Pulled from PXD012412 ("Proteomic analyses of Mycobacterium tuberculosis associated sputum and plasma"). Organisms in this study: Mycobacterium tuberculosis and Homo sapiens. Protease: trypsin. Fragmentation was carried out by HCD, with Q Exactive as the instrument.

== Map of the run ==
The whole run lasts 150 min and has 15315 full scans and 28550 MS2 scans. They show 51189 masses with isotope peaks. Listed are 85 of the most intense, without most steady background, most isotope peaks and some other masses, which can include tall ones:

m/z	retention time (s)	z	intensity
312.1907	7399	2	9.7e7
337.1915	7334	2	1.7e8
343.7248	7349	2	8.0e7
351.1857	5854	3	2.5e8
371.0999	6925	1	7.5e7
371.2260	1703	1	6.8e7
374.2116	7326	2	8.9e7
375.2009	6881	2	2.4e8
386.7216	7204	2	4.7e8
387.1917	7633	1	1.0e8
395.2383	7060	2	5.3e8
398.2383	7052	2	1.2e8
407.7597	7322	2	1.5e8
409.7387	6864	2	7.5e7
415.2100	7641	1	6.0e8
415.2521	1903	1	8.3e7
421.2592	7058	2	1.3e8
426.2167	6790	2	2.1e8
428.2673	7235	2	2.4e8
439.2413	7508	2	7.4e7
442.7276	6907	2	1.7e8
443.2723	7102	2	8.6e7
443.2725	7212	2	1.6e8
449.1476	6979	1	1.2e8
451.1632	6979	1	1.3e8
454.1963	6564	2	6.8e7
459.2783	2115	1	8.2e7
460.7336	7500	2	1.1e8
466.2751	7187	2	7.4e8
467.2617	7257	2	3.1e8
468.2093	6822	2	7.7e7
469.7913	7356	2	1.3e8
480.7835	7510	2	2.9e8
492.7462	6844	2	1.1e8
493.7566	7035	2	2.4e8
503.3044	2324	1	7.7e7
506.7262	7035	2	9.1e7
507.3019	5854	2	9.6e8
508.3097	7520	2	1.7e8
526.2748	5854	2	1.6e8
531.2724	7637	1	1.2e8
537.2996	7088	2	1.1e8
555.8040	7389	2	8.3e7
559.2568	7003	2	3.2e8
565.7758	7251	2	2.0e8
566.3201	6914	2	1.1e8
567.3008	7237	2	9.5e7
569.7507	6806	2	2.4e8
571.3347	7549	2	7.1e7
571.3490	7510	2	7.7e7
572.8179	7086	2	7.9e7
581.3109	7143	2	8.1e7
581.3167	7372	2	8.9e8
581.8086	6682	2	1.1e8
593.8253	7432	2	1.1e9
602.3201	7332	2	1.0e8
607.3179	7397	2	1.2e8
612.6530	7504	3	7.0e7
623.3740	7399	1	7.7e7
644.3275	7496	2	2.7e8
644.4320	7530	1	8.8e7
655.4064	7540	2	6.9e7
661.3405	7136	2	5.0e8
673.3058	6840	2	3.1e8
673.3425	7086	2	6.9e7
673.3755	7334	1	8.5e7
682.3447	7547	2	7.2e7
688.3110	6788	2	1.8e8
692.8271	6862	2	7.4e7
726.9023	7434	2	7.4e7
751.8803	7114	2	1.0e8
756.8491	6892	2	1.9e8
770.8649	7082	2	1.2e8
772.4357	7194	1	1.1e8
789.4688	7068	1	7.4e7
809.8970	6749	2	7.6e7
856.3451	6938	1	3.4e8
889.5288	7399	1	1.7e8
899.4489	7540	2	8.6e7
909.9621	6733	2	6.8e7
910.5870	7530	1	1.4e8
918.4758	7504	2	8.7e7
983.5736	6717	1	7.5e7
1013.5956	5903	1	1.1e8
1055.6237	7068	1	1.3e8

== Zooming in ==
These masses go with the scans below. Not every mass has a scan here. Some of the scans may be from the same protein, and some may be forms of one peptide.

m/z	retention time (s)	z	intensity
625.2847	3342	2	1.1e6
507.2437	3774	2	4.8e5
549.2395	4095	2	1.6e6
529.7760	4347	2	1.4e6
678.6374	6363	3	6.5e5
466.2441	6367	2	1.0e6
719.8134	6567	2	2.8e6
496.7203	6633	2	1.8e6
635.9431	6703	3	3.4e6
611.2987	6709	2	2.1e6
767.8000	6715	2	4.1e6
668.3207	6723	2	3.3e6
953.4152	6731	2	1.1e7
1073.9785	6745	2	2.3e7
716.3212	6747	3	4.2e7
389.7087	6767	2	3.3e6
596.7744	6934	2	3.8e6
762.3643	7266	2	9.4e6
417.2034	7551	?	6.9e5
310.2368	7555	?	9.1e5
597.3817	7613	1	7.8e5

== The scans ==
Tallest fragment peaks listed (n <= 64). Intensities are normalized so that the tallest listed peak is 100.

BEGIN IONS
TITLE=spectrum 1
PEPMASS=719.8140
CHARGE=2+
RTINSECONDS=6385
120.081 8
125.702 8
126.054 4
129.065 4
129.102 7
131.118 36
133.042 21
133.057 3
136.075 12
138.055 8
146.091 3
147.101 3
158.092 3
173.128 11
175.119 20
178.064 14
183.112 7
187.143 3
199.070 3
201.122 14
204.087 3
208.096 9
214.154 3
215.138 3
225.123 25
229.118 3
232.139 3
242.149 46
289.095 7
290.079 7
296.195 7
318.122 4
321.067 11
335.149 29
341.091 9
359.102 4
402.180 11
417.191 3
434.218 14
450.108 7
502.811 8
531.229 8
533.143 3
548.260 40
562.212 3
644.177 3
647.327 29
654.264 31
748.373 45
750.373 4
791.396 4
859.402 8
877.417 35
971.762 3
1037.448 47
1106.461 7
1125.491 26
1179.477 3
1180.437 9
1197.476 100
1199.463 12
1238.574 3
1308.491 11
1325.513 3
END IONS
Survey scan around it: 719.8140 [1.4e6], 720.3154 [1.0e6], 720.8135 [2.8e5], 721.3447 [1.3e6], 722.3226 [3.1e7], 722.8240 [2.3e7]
Fragment ions: 175.119 = y1 +R, 335.149 = y2 +C[+57.0215], 434.218 = y3 +V, 548.260 = y4 +N, 647.327 = y5 +V, 748.373 = y6 +T, 877.417 = y7 +E, 1037.448 = y8 +C[+57.0215], 1197.476 = y9 +C[+57.0215], 242.149 = b2 +IQ, 402.180 = b3 +C[+57.0215], 562.212 = b4 +C[+57.0215], 158.092 = y1-NH3, 318.122 = y2-NH3, 417.191 = y3-NH3, 531.229 = y4-NH3, 859.402 = y7-H2O, 1179.477 = y9-H2O, 654.264 = y10-H2O++, 225.123 = b2-NH3, 214.154 = a2, 173.128 = int(TV-CO), 183.112 = int(TV-H2O), 201.122 = int(TV), 289.095 = int(QC[+57.0215]), 290.079 = int(C[+57.0215]E), 321.067 = int(C[+57.0215]C[+57.0215]), 450.108 = int(C[+57.0215]C[+57.0215]E), 133.042 = immonium C(cam)
ID: IQC[+57.0215]C[+57.0215]ETVNVC[+57.0215]R
Estimated probability: 0.99
From: Mucin-5AC (MUC5AC, P98088)

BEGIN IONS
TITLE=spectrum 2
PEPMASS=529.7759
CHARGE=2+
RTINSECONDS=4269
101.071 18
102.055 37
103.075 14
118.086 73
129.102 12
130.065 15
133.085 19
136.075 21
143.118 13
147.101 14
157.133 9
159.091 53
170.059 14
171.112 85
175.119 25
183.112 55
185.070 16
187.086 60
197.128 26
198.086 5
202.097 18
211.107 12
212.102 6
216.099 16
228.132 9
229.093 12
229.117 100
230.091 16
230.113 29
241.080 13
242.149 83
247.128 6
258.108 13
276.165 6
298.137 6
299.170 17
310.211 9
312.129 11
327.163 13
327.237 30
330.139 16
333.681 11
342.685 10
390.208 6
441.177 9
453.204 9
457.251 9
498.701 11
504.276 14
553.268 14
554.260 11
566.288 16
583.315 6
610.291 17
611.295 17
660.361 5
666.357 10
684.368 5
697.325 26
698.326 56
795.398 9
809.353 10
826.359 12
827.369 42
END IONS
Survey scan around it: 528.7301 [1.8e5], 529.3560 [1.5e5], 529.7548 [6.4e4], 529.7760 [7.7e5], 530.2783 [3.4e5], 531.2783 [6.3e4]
Fragment ions: 118.086 = y1 +V, 247.128 = y2 +E, 171.112 = b2 +LG, 242.149 = b3 +A, 583.315 = b7, 684.368 = b8 +T, 229.117 = y2-H2O, 566.288 = b7-NH3, 666.357 = b8-H2O, 795.398 = b9-NH3, 143.118 = a2, 228.132 = int(LGG), 229.093 = int(GGN), 299.170 = int(GALG), 330.139 = int(GGNT), 101.071 = immonium Q, 102.055 = immonium E
ID: LGALGGNTQEV
Estimated probability: 0.99
From: Pancreatic adenocarcinoma up-regulated factor (ZG16B, Q96DA0)

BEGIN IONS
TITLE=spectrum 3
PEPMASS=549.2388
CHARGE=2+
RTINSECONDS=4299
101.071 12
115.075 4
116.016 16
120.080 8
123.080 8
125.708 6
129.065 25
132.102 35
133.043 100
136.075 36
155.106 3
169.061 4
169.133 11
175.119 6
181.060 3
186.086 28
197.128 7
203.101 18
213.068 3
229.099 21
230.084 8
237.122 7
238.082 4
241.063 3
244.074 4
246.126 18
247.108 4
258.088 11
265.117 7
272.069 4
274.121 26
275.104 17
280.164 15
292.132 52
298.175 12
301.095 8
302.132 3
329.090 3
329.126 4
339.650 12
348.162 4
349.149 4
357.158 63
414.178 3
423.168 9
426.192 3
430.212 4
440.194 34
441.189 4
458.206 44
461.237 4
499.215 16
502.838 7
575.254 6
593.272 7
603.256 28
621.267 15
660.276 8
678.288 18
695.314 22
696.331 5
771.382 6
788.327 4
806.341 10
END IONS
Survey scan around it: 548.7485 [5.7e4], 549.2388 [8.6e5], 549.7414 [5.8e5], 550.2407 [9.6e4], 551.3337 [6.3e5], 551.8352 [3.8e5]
Fragment ions: 132.102 = y1 +L, 292.132 = y2 +C[+57.0215], 258.088 = b2 +C[+57.0215]P, 357.158 = b3 +V, 458.206 = b4 +T, 621.267 = b5 +Y, 678.288 = b6 +G, 806.341 = b7 +Q, 274.121 = y2-H2O, 440.194 = b4-H2O, 603.256 = b5-H2O, 660.276 = b6-H2O, 133.043 = a1, 430.212 = a4, 593.272 = a5, 169.133 = int(PV-CO), 186.086 = int(GQ), 197.128 = int(PV), 237.122 = int(TY-CO), 247.108 = int(TY-H2O), 265.117 = int(TY), 280.164 = int(PVT-H2O), 298.175 = int(PVT), 349.149 = int(YGQ), 461.237 = int(PVTY), 101.071 = immonium Q, 136.075 = immonium Y
ID: C[+57.0215]PVTYGQC[+57.0215]L
Estimated probability: 0.99
From: Antileukoproteinase (SLPI, P03973)

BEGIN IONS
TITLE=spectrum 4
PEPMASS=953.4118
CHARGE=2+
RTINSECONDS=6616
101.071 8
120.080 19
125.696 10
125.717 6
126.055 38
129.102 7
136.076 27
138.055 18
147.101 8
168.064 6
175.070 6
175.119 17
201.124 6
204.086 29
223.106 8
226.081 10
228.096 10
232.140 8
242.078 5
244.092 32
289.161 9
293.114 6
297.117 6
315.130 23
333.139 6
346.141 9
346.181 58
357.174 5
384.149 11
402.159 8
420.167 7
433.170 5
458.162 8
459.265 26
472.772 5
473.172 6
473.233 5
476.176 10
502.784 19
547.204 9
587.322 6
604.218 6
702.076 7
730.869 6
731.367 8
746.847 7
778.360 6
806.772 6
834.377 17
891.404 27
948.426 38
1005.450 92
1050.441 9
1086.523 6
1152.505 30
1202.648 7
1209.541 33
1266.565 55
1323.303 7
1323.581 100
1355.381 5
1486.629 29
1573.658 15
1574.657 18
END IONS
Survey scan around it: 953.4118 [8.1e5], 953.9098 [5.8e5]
Fragment ions: 175.119 = y1 +R, 232.140 = y2 +G, 289.161 = y3 +G, 346.181 = y4 +G, 459.265 = y5 +L, 587.322 = y6 +Q, 834.377 = y8 +SC[+57.0215], 891.404 = y9 +G, 948.426 = y10 +G, 1005.450 = y11 +G, 1152.505 = y12 +F, 1209.541 = y13 +G, 1266.565 = y14 +G, 1323.581 = y15 +G, 1486.629 = y16 +Y, 1573.658 = y17 +S, 175.070 = b2 +SS, 333.139 = b4 +SA, 420.167 = b5 +S, 244.092 = b3-H2O, 315.130 = b4-H2O, 402.159 = b5-H2O, 101.071 = immonium Q, 120.080 = immonium F, 136.076 = immonium Y, 1574.657 = y17 M+1
ID: SSSASYGGGFGGGSC[+57.0215]QLGGGR
Estimated probability: 0.99
From: Keratin, type I cytoskeletal 13 (KRT13, P13646) (or a close relative), a common contaminant

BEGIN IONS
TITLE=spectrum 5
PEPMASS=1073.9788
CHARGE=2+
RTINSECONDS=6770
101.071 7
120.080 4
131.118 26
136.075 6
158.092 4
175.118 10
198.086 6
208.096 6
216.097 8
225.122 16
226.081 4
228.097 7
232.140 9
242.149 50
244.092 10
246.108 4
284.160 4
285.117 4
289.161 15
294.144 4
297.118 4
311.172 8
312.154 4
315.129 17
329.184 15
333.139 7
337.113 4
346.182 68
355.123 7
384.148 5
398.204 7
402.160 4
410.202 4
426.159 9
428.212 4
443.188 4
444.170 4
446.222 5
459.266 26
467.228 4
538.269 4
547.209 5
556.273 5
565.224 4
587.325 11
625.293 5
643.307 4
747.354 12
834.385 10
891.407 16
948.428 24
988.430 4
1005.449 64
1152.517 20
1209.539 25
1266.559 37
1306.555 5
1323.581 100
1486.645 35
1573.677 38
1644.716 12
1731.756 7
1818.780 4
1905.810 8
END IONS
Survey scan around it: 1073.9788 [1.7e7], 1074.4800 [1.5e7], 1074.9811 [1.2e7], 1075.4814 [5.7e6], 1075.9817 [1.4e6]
Against scan 4, this peptide measures about 241.13 Da heavier. Shared peaks include that scan's y10, y11, y12, y13, y14, y15, y16 and y17.
Fragment ions: 175.118 = y1 +R, 232.140 = y2 +G, 289.161 = y3 +G, 346.182 = y4 +G, 459.266 = y5 +L, 587.325 = y6 +Q, 747.354 = y7 +C[+57.0215], 834.385 = y8 +S, 891.407 = y9 +G, 948.428 = y10 +G, 1005.449 = y11 +G, 1152.517 = y12 +F, 1209.539 = y13 +G, 1266.559 = y14 +G, 1323.581 = y15 +G, 1486.645 = y16 +Y, 1573.677 = y17 +S, 1644.716 = y18 +A, 1731.756 = y19 +S, 1818.780 = y20 +S, 1905.810 = y21 +S, 242.149 = b2 +LQ, 329.184 = b3 +S, 158.092 = y1-NH3, 988.430 = y11-NH3, 1306.555 = y15-NH3, 225.122 = b2-NH3, 311.172 = b3-H2O, 312.154 = b3-NH3, 398.204 = b4-H2O, 556.273 = b6-H2O, 643.307 = b7-H2O, 198.086 = int(QS-H2O), 216.097 = int(QS), 228.097 = int(SSA-H2O), 246.108 = int(SSA), 333.139 = int(SSSA), 101.071 = immonium Q, 120.080 = immonium F, 136.075 = immonium Y
ID: LQSSSASYGGGFGGGSC[+57.0215]QLGGGR
Estimated probability: 0.99
From: Keratin, type I cytoskeletal 13 (KRT13, P13646) (or a close relative), a common contaminant

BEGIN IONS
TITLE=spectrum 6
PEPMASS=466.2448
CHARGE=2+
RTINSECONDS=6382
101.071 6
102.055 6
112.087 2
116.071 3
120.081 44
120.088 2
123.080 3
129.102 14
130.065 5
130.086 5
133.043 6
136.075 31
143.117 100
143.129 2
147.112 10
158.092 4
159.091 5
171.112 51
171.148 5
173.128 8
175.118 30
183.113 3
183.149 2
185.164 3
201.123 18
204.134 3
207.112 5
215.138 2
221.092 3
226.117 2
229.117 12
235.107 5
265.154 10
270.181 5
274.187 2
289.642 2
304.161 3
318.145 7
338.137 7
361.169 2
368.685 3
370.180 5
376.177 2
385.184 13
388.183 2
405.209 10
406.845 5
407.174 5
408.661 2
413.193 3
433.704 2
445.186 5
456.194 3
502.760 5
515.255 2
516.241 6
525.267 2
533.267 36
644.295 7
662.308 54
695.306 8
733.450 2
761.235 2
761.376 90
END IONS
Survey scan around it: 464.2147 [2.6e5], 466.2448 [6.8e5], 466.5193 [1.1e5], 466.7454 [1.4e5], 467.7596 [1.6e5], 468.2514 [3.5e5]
Fragment ions: 175.118 = y1 +R, 304.161 = y2 +E, 405.209 = y3 +T, 533.267 = y4 +Q, 662.308 = y5 +E, 761.376 = y6 +V, 171.112 = b2 +AV, 270.181 = b3 +V, 158.092 = y1-NH3, 388.183 = y3-NH3, 515.255 = y4-H2O, 516.241 = y4-NH3, 644.295 = y5-H2O, 143.117 = a2, 201.123 = int(VE-CO), 229.117 = int(VE), 101.071 = immonium Q, 102.055 = immonium E, 112.087 = immonium R-NH3
ID: AVVEQTER
Estimated probability: 0.99
From: Myosin-7 (MYH7, P12883) (or a close relative)

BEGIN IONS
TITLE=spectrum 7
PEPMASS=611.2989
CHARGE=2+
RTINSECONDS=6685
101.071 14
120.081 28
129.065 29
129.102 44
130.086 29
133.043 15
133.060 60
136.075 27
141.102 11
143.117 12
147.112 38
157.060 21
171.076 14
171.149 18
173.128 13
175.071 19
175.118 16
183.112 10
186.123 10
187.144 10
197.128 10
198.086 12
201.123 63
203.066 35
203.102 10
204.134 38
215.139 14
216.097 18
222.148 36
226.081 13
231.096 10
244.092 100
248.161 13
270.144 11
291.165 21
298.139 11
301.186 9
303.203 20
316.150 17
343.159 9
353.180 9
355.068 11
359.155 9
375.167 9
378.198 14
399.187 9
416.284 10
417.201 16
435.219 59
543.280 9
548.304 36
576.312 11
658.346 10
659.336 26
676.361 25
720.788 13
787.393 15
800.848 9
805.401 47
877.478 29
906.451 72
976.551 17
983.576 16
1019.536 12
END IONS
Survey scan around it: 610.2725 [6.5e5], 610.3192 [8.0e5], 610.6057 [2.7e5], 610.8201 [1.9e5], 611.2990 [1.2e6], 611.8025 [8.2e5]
Fragment ions: 147.112 = y1 +K, 204.134 = y2 +G, 291.165 = y3 +S, 378.198 = y4 +S, 435.219 = y5 +G, 548.304 = y6 +L, 676.361 = y7 +Q, 805.401 = y8 +E, 906.451 = y9 +T, 1019.536 = y10 +L, 203.066 = b2 +SD, 316.150 = b3 +L, 417.201 = b4 +T, 129.102 = y1-H2O, 130.086 = y1-NH3, 186.123 = y2-H2O, 658.346 = y7-H2O, 659.336 = y7-NH3, 298.139 = b3-H2O, 399.187 = b4-H2O, 175.071 = a2, 359.155 = int(TEQ), 101.071 = immonium Q
ID: SDLTEQLGSSGK
Estimated probability: 0.99
From: Myosin-7 (MYH7, P12883)

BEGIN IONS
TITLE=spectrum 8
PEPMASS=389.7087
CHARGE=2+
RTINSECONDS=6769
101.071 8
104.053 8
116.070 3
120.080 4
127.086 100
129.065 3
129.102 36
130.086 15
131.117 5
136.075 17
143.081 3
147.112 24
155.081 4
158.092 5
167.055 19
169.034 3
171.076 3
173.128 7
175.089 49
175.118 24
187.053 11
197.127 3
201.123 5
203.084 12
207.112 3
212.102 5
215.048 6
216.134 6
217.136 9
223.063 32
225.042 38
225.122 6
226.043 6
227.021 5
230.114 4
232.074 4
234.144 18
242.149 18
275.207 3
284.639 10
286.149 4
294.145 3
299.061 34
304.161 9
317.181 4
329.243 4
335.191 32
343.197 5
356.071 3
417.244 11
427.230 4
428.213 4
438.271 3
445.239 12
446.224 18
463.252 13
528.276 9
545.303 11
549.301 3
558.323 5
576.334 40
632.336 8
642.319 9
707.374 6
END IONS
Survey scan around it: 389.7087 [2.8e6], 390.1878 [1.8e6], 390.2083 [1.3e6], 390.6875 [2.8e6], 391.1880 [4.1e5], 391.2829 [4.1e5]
Fragment ions: 147.112 = y1 +K, 234.144 = y2 +S, 335.191 = y3 +T, 463.252 = y4 +Q, 576.334 = y5 +I, 707.374 = y6 +M, 203.084 = b2 +AM, 129.102 = y1-H2O, 130.086 = y1-NH3, 216.134 = y2-H2O, 317.181 = y3-H2O, 445.239 = y4-H2O, 446.224 = y4-NH3, 558.323 = y5-H2O, 175.089 = a2, 343.197 = int(IQT), 101.071 = immonium Q, 104.053 = immonium M
ID: AMIQTSK
Estimated probability: 0.99
From: Keratin, type I cytoskeletal 13 (KRT13, P13646) (or a close relative), a common contaminant

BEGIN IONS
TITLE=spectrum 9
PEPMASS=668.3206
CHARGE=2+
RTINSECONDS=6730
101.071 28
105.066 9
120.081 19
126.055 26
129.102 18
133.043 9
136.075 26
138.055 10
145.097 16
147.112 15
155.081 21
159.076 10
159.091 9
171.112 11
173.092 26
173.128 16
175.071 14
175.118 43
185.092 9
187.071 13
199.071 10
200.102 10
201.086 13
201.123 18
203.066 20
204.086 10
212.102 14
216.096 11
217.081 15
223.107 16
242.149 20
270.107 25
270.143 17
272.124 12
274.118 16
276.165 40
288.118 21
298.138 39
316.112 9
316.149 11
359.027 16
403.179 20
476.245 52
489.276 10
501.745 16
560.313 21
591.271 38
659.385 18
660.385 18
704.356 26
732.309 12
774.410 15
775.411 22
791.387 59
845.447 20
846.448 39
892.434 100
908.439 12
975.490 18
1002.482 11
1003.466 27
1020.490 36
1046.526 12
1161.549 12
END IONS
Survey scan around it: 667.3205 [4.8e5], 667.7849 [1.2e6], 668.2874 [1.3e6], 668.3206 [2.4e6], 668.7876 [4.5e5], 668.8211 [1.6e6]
Fragment ions: 175.118 = y1 +R, 276.165 = y2 +T, 476.245 = y4 +AE, 591.271 = y5 +D, 704.356 = y6 +L, 791.387 = y7 +S, 892.434 = y8 +T, 1020.490 = y9 +Q, 203.066 = b2 +DS, 316.149 = b3 +L, 1002.482 = y9-H2O, 1003.466 = y9-NH3, 501.745 = y9-H2O++, 298.138 = b3-H2O, 175.071 = a2, 159.076 = int(DA-CO), 173.092 = int(AE-CO), 173.128 = int(SL-CO), 187.071 = int(DA), 201.086 = int(AE), 201.123 = int(SL), 242.149 = int(LQ), 316.112 = int(DAE), 101.071 = immonium Q
ID: DSLQTSLDAETR
Estimated probability: 0.99
From: Myosin-7 (MYH7, P12883) (or a close relative)

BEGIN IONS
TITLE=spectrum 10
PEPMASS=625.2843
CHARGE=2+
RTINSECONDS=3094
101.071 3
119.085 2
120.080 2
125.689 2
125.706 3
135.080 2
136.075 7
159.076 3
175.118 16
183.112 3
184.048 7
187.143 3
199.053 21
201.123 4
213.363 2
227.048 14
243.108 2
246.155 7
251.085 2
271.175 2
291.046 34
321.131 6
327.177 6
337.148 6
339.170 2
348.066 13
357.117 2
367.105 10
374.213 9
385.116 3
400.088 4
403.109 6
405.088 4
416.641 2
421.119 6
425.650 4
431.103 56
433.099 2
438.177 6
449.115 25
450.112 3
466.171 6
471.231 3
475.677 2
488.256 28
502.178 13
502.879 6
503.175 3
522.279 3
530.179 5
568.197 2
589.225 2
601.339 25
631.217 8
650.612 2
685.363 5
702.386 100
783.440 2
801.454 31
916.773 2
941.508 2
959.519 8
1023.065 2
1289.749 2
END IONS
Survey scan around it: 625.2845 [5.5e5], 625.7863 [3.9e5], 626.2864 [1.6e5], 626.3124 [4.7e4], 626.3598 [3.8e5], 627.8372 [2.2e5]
Fragment ions: 175.118 = y1 +R, 246.155 = y2 +A, 374.213 = y3 +Q, 488.256 = y4 +N, 601.339 = y5 +L, 702.386 = y6 +T, 801.454 = y7 +V, 959.519 = y9 +GT, 291.046 = b2 +C[+39.9949]M[+15.9949], 348.066 = b3 +G, 449.115 = b4 +T, 471.231 = y4-NH3, 685.363 = y6-NH3, 783.440 = y7-H2O, 941.508 = y9-H2O, 227.048 = b2-CH4SO, 385.116 = b4-CH4SO, 431.103 = b4-H2O, 631.217 = b6-H2O, 421.119 = a4, 159.076 = int(GT), 183.112 = int(TV-H2O), 201.123 = int(TV), 243.108 = int(NQ), 101.071 = immonium Q
ID: C[+39.9949]M[+15.9949]GTVTLNQAR
Estimated probability: 0.90
From: Cathelicidin antimicrobial peptide (CAMP, P49913)

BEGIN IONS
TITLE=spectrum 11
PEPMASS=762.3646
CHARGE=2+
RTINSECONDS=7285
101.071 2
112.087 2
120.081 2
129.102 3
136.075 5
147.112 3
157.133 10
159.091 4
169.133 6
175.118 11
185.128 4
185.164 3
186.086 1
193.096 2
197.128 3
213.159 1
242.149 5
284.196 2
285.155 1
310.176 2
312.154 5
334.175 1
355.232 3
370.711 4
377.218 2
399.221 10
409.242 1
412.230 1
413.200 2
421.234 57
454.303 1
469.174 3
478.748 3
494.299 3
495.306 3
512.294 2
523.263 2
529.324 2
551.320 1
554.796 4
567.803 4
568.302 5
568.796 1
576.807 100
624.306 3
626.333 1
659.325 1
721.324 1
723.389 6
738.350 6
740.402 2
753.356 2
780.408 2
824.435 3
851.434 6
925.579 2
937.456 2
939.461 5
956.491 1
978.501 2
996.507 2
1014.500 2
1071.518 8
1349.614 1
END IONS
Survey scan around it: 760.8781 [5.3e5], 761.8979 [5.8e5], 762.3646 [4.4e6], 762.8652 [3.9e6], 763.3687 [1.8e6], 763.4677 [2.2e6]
Fragment ions: 175.118 = y1 +R, 529.324 = y4 +PTR, 370.711 = y6++ +PN, 421.234 = y7++ +T, 956.491 = y8 +D, 478.748 = y8++, 576.807 = y10++ +PV, 469.174 = b4, 1349.614 = b12, 512.294 = y4-NH3, 626.333 = y5-NH3, 723.389 = y6-NH3, 824.435 = y7-NH3, 412.230 = y7-H2O++, 939.461 = y8-NH3, 567.803 = y10-H2O++, 753.356 = prec-H2O++, 169.133 = int(PV-CO), 197.128 = int(PV), 312.154 = int(DPV), 413.200 = int(PVDT), 112.087 = immonium R-NH3, 568.302 = y10-H2O++ M+1
ID: C[+39.9949]LDPVDTPNPTRR
Estimated probability: 0.70
From: Antileukoproteinase (SLPI, P03973), if the peptide is right

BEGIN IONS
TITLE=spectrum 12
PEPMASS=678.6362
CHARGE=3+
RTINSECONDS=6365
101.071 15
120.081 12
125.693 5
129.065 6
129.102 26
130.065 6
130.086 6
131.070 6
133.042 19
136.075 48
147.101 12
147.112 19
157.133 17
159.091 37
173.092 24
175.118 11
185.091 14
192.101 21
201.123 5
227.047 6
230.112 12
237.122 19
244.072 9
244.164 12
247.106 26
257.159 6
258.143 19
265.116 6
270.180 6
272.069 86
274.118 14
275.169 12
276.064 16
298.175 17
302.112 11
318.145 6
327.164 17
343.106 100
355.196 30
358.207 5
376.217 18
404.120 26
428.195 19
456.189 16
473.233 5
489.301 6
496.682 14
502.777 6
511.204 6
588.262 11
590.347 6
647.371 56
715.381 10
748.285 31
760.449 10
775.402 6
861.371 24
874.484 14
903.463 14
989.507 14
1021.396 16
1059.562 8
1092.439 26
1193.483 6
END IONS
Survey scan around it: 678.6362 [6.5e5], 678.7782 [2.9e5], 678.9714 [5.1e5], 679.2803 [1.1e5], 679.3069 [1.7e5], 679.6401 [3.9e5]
Fragment ions: 147.112 = y1 +K, 275.169 = y2 +Q, 376.217 = y3 +T, 489.301 = y4 +L, 590.347 = y5 +T, 647.371 = y6 +G, 760.449 = y7 +L, 272.069 = b2 +C[+57.0215]Q[-17.0265], 343.106 = b3 +A, 456.189 = b4 +I, 129.102 = y1-H2O, 130.086 = y1-NH3, 257.159 = y2-H2O, 258.143 = y2-NH3, 358.207 = y3-H2O, 133.042 = a1, 244.072 = a2, 428.195 = a4, 230.112 = int(TQ), 274.118 = int(IC[+57.0215]), 276.064 = int(C[+57.0215]D), 302.112 = int(WD), 404.120 = int(C[+57.0215]DQ), 101.071 = immonium Q, 159.091 = immonium W
ID: C[+57.0215]Q[-17.0265]AIC[+57.0215]DQWDNLGTLTQK
Estimated probability: 0.75
From: Alpha-actinin-3 (ACTN3, Q08043), if the peptide is right

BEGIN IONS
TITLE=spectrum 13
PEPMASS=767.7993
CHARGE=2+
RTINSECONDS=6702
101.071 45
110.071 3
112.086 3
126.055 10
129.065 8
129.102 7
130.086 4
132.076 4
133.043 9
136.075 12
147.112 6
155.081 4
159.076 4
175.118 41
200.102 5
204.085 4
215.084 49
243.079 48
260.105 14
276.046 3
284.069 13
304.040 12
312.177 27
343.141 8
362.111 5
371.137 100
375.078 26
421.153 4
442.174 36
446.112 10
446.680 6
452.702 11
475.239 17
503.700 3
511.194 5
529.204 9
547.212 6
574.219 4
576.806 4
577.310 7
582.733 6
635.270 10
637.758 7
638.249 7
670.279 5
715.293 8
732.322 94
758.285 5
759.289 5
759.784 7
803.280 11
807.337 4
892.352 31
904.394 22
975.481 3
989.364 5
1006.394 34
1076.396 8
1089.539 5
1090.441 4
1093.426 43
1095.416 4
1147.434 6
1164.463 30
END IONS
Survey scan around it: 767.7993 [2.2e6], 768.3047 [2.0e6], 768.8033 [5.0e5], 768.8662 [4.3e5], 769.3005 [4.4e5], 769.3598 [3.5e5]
Fragment ions: 175.118 = y1 +R, 312.177 = y2 +H, 475.239 = y3 +Y, 635.270 = y4 +C[+57.0215], 732.322 = y5 +P, 892.352 = y6 +C[+57.0215], 446.680 = y6++, 1006.394 = y7 +N, 503.700 = y7++, 1093.426 = y8 +S, 547.212 = y8++, 1164.463 = y9 +A, 582.733 = y9++, 638.249 = y10++ +Q[-17.0265], 260.105 = b2 +C[+57.0215]V, 371.137 = b3 +Q[-17.0265], 442.174 = b4 +A, 529.204 = b5 +S, 803.280 = b7 +NC[+57.0215], 715.293 = y5-NH3, 989.364 = y7-NH3, 1076.396 = y8-NH3, 1147.434 = y9-NH3, 574.219 = y9-NH3++, 511.194 = b5-H2O, 133.043 = a1, 343.141 = a3, 759.289 = prec-NH3++, 159.076 = int(AS), 362.111 = int(SNC[+57.0215]), 421.153 = int(PC[+57.0215]Y), 110.071 = immonium H, 112.086 = immonium R-NH3, 136.075 = immonium Y, 759.784 = prec-NH3++ M+1
ID: C[+57.0215]VQ[-17.0265]ASNC[+57.0215]PC[+57.0215]YHR
Estimated probability: 0.75
From: Mucin-5AC (MUC5AC, P98088), if the peptide is right

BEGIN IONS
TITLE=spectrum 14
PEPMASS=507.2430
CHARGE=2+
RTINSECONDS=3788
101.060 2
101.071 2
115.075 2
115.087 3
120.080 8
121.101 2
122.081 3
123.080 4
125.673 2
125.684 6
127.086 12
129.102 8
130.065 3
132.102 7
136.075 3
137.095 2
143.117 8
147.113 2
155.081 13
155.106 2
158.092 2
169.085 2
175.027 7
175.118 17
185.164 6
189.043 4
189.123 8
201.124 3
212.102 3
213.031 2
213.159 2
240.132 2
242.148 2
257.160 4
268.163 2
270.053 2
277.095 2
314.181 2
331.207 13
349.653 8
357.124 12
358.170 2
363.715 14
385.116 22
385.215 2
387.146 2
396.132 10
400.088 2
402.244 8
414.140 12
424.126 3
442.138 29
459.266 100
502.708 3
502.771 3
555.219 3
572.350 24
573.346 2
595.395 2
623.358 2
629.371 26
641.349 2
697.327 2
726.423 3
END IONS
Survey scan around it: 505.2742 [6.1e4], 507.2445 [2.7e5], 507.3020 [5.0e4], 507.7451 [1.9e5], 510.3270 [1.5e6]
Fragment ions: 175.118 = y1 +R, 331.207 = y3 +GV, 402.244 = y4 +A, 459.266 = y5 +G, 572.350 = y6 +L, 629.371 = y7 +G, 726.423 = y8 +P, 363.715 = y8++, 385.116 = b4, 442.138 = b5 +G, 555.219 = b6 +L, 158.092 = y1-NH3, 257.160 = y2-NH3, 314.181 = y3-NH3, 385.215 = y4-NH3, 213.031 = b2-H2O, 270.053 = b3-H2O, 424.126 = b5-H2O, 414.140 = a5, 127.086 = int(GP-CO), 155.081 = int(GP), 212.102 = int(GPG), 242.148 = int(LGA), 268.163 = int(PGL)
ID: C[+39.9949]SGPGLGAGVR
Estimated probability: 0.75
From: Filamin-C (FLNC, Q14315), if the peptide is right

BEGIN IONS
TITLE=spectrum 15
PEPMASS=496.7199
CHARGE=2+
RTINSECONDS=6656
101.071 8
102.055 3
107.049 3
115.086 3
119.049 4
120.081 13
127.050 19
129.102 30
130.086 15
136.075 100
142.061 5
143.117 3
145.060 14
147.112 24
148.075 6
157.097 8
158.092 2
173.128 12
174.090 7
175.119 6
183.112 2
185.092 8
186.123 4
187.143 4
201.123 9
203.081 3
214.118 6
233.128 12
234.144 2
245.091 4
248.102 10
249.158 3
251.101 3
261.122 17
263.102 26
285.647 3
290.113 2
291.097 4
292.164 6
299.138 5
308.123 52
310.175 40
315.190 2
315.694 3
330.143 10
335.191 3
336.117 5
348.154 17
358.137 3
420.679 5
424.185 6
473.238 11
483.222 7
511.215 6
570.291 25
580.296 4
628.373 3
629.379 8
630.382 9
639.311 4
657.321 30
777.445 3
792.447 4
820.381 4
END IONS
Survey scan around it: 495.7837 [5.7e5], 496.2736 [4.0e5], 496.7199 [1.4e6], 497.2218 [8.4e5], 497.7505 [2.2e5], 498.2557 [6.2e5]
Fragment ions: 147.112 = y1 +K, 310.175 = y2 +Y, 473.238 = y3 +Y, 570.291 = y4 +P, 285.647 = y4++, 657.321 = y5 +S, 820.381 = y6 +Y, 336.117 = b2 +[+57.0215]-DY, 129.102 = y1-H2O, 130.086 = y1-NH3, 292.164 = y2-H2O, 639.311 = y5-H2O, 145.060 = a1, 308.123 = a2, 157.097 = int(SP-CO), 185.092 = int(SP), 233.128 = int(PY-CO), 251.101 = int(YS), 261.122 = int(PY), 330.143 = int(YSP-H2O), 348.154 = int(YSP), 424.185 = int(PYY), 511.215 = int(YSPY), 136.075 = immonium Y
ID: [+57.0215]-DYSPYYK
Estimated probability: 0.85
Close rivals: D[+57.0215]YSPYYK 0.05
Localization is not certain.
From: Keratin, type I cytoskeletal 13 (KRT13, P13646) (or a close relative), a common contaminant

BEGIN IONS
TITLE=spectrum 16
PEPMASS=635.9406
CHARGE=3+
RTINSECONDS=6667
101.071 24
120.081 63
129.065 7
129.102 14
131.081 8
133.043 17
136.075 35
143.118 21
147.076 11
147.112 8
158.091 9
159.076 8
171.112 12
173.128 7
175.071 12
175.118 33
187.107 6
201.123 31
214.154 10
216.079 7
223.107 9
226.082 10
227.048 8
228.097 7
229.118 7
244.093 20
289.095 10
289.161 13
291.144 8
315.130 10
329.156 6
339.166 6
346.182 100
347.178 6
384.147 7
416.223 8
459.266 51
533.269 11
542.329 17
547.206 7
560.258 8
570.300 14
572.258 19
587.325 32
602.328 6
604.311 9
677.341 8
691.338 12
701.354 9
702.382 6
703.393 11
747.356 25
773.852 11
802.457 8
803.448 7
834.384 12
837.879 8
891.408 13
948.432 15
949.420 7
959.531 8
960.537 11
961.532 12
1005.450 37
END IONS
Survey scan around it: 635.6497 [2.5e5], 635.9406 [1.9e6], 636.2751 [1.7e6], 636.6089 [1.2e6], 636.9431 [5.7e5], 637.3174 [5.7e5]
The same neutral mass as scan 4, at another charge. The peaks in common include that scan's y3, y4, y5, y6, y8, y9, y10 and y11.
Fragment ions: 175.118 = y1 +R, 289.161 = y3 +GG, 346.182 = y4 +G, 459.266 = y5 +L, 587.325 = y6 +Q, 747.356 = y7 +C[+57.0215], 834.384 = y8 +S, 891.408 = y9 +G, 948.432 = y10 +G, 1005.450 = y11 +G, 175.071 = b2 +SS, 158.091 = y1-NH3, 329.156 = y4-NH3, 570.300 = y6-NH3, 244.093 = b3-H2O, 315.130 = b4-H2O, 147.076 = a2, 131.081 = int(SA-CO), 143.118 = int(LG-CO), 159.076 = int(SA), 171.112 = int(LG), 289.095 = int(C[+57.0215]Q), 101.071 = immonium Q, 120.081 = immonium F, 133.043 = immonium C(cam), 136.075 = immonium Y
ID: SSSASYGGGFGGGSC[+57.0215]QLGGGR
Estimated probability: 0.99
From: Keratin, type I cytoskeletal 13 (KRT13, P13646) (or a close relative), a common contaminant

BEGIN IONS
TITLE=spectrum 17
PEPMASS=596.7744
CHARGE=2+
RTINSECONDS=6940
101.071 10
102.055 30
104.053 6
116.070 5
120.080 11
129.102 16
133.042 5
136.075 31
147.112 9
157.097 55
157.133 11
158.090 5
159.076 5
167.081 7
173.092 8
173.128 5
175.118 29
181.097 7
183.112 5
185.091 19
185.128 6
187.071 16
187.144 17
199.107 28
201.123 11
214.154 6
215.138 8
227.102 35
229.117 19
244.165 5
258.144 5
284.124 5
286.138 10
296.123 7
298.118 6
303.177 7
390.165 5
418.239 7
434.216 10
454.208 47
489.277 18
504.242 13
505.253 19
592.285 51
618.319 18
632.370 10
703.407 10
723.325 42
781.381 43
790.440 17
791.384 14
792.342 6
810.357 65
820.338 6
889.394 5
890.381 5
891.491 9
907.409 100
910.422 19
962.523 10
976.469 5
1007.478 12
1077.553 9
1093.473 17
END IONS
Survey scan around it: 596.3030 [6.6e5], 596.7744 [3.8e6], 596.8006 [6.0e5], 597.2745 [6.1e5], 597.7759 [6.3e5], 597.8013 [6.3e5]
Fragment ions: 175.118 = y1 +R, 303.177 = y2 +Q, 434.216 = y3 +M, 505.253 = y4 +A, 592.285 = y5 +S, 723.325 = y6 +M, 810.357 = y7 +S, 907.409 = y8 +P, 454.208 = y8++, 1093.473 = y10 +GE, 157.097 = b2 +VG, 286.138 = b3 +E, 158.090 = y1-NH3, 792.342 = y7-H2O, 889.394 = y8-H2O, 129.102 = a2, 258.144 = a3, 159.076 = int(SA), 167.081 = int(PS-H2O), 185.091 = int(PS), 187.071 = int(GE), 199.107 = int(EP-CO), 227.102 = int(EP), 284.124 = int(GEP), 101.071 = immonium Q, 102.055 = immonium E, 104.053 = immonium M
ID: VGEPSMSAMQR
Estimated probability: 0.99
From: Alpha-actinin-3 (ACTN3, Q08043)

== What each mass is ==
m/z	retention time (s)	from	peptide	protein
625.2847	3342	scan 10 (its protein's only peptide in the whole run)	C[+39.9949]M[+15.9949]GTVTLNQAR	CAMP (rests on one peptide)
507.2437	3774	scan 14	C[+39.9949]SGPGLGAGVR (uncertain)	FLNC, if the peptide is right
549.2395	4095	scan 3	C[+57.0215]PVTYGQC[+57.0215]L	SLPI
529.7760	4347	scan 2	LGALGGNTQEV	ZG16B
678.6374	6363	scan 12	C[+57.0215]Q[-17.0265]AIC[+57.0215]DQWDNLGTLTQK (uncertain)	ACTN3, if the peptide is right
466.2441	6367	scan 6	AVVEQTER	MYH7 (or a close relative)
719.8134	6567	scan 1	IQC[+57.0215]C[+57.0215]ETVNVC[+57.0215]R	MUC5AC
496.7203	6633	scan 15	[+57.0215]-DYSPYYK (site uncertain)	KRT13 (or a close relative), a contaminant
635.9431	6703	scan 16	SSSASYGGGFGGGSC[+57.0215]QLGGGR	KRT13 (or a close relative), a contaminant
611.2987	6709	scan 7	SDLTEQLGSSGK	MYH7
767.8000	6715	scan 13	C[+57.0215]VQ[-17.0265]ASNC[+57.0215]PC[+57.0215]YHR (uncertain)	MUC5AC, if the peptide is right
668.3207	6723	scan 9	DSLQTSLDAETR	MYH7 (or a close relative)
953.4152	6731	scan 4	SSSASYGGGFGGGSC[+57.0215]QLGGGR	KRT13 (or a close relative), a contaminant
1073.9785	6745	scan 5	LQSSSASYGGGFGGGSC[+57.0215]QLGGGR	KRT13 (or a close relative), a contaminant
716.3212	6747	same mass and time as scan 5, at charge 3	LQSSSASYGGGFGGGSC[+57.0215]QLGGGR	KRT13 (or a close relative), a contaminant
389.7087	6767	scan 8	AMIQTSK	KRT13 (or a close relative), a contaminant
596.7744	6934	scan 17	VGEPSMSAMQR	ACTN3
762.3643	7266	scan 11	C[+39.9949]LDPVDTPNPTRR (uncertain)	SLPI, if the peptide is right
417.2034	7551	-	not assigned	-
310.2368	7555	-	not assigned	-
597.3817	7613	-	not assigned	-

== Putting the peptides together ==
- Scans 4, 5, 8, 15 and 16: 4 peptides of Keratin, type I cytoskeletal 13 (KRT13, P13646), a common contaminant. These scans cover residues 5-27, 151-157 and 312-318 of its 458 residues.
- Scans 6, 7 and 9: 3 peptides of Myosin-7 (MYH7, P12883). These scans cover residues 1510-1521, 1595-1606 and 1690-1697 of its 1935 residues. 2 of the peptides could also come from a close relative.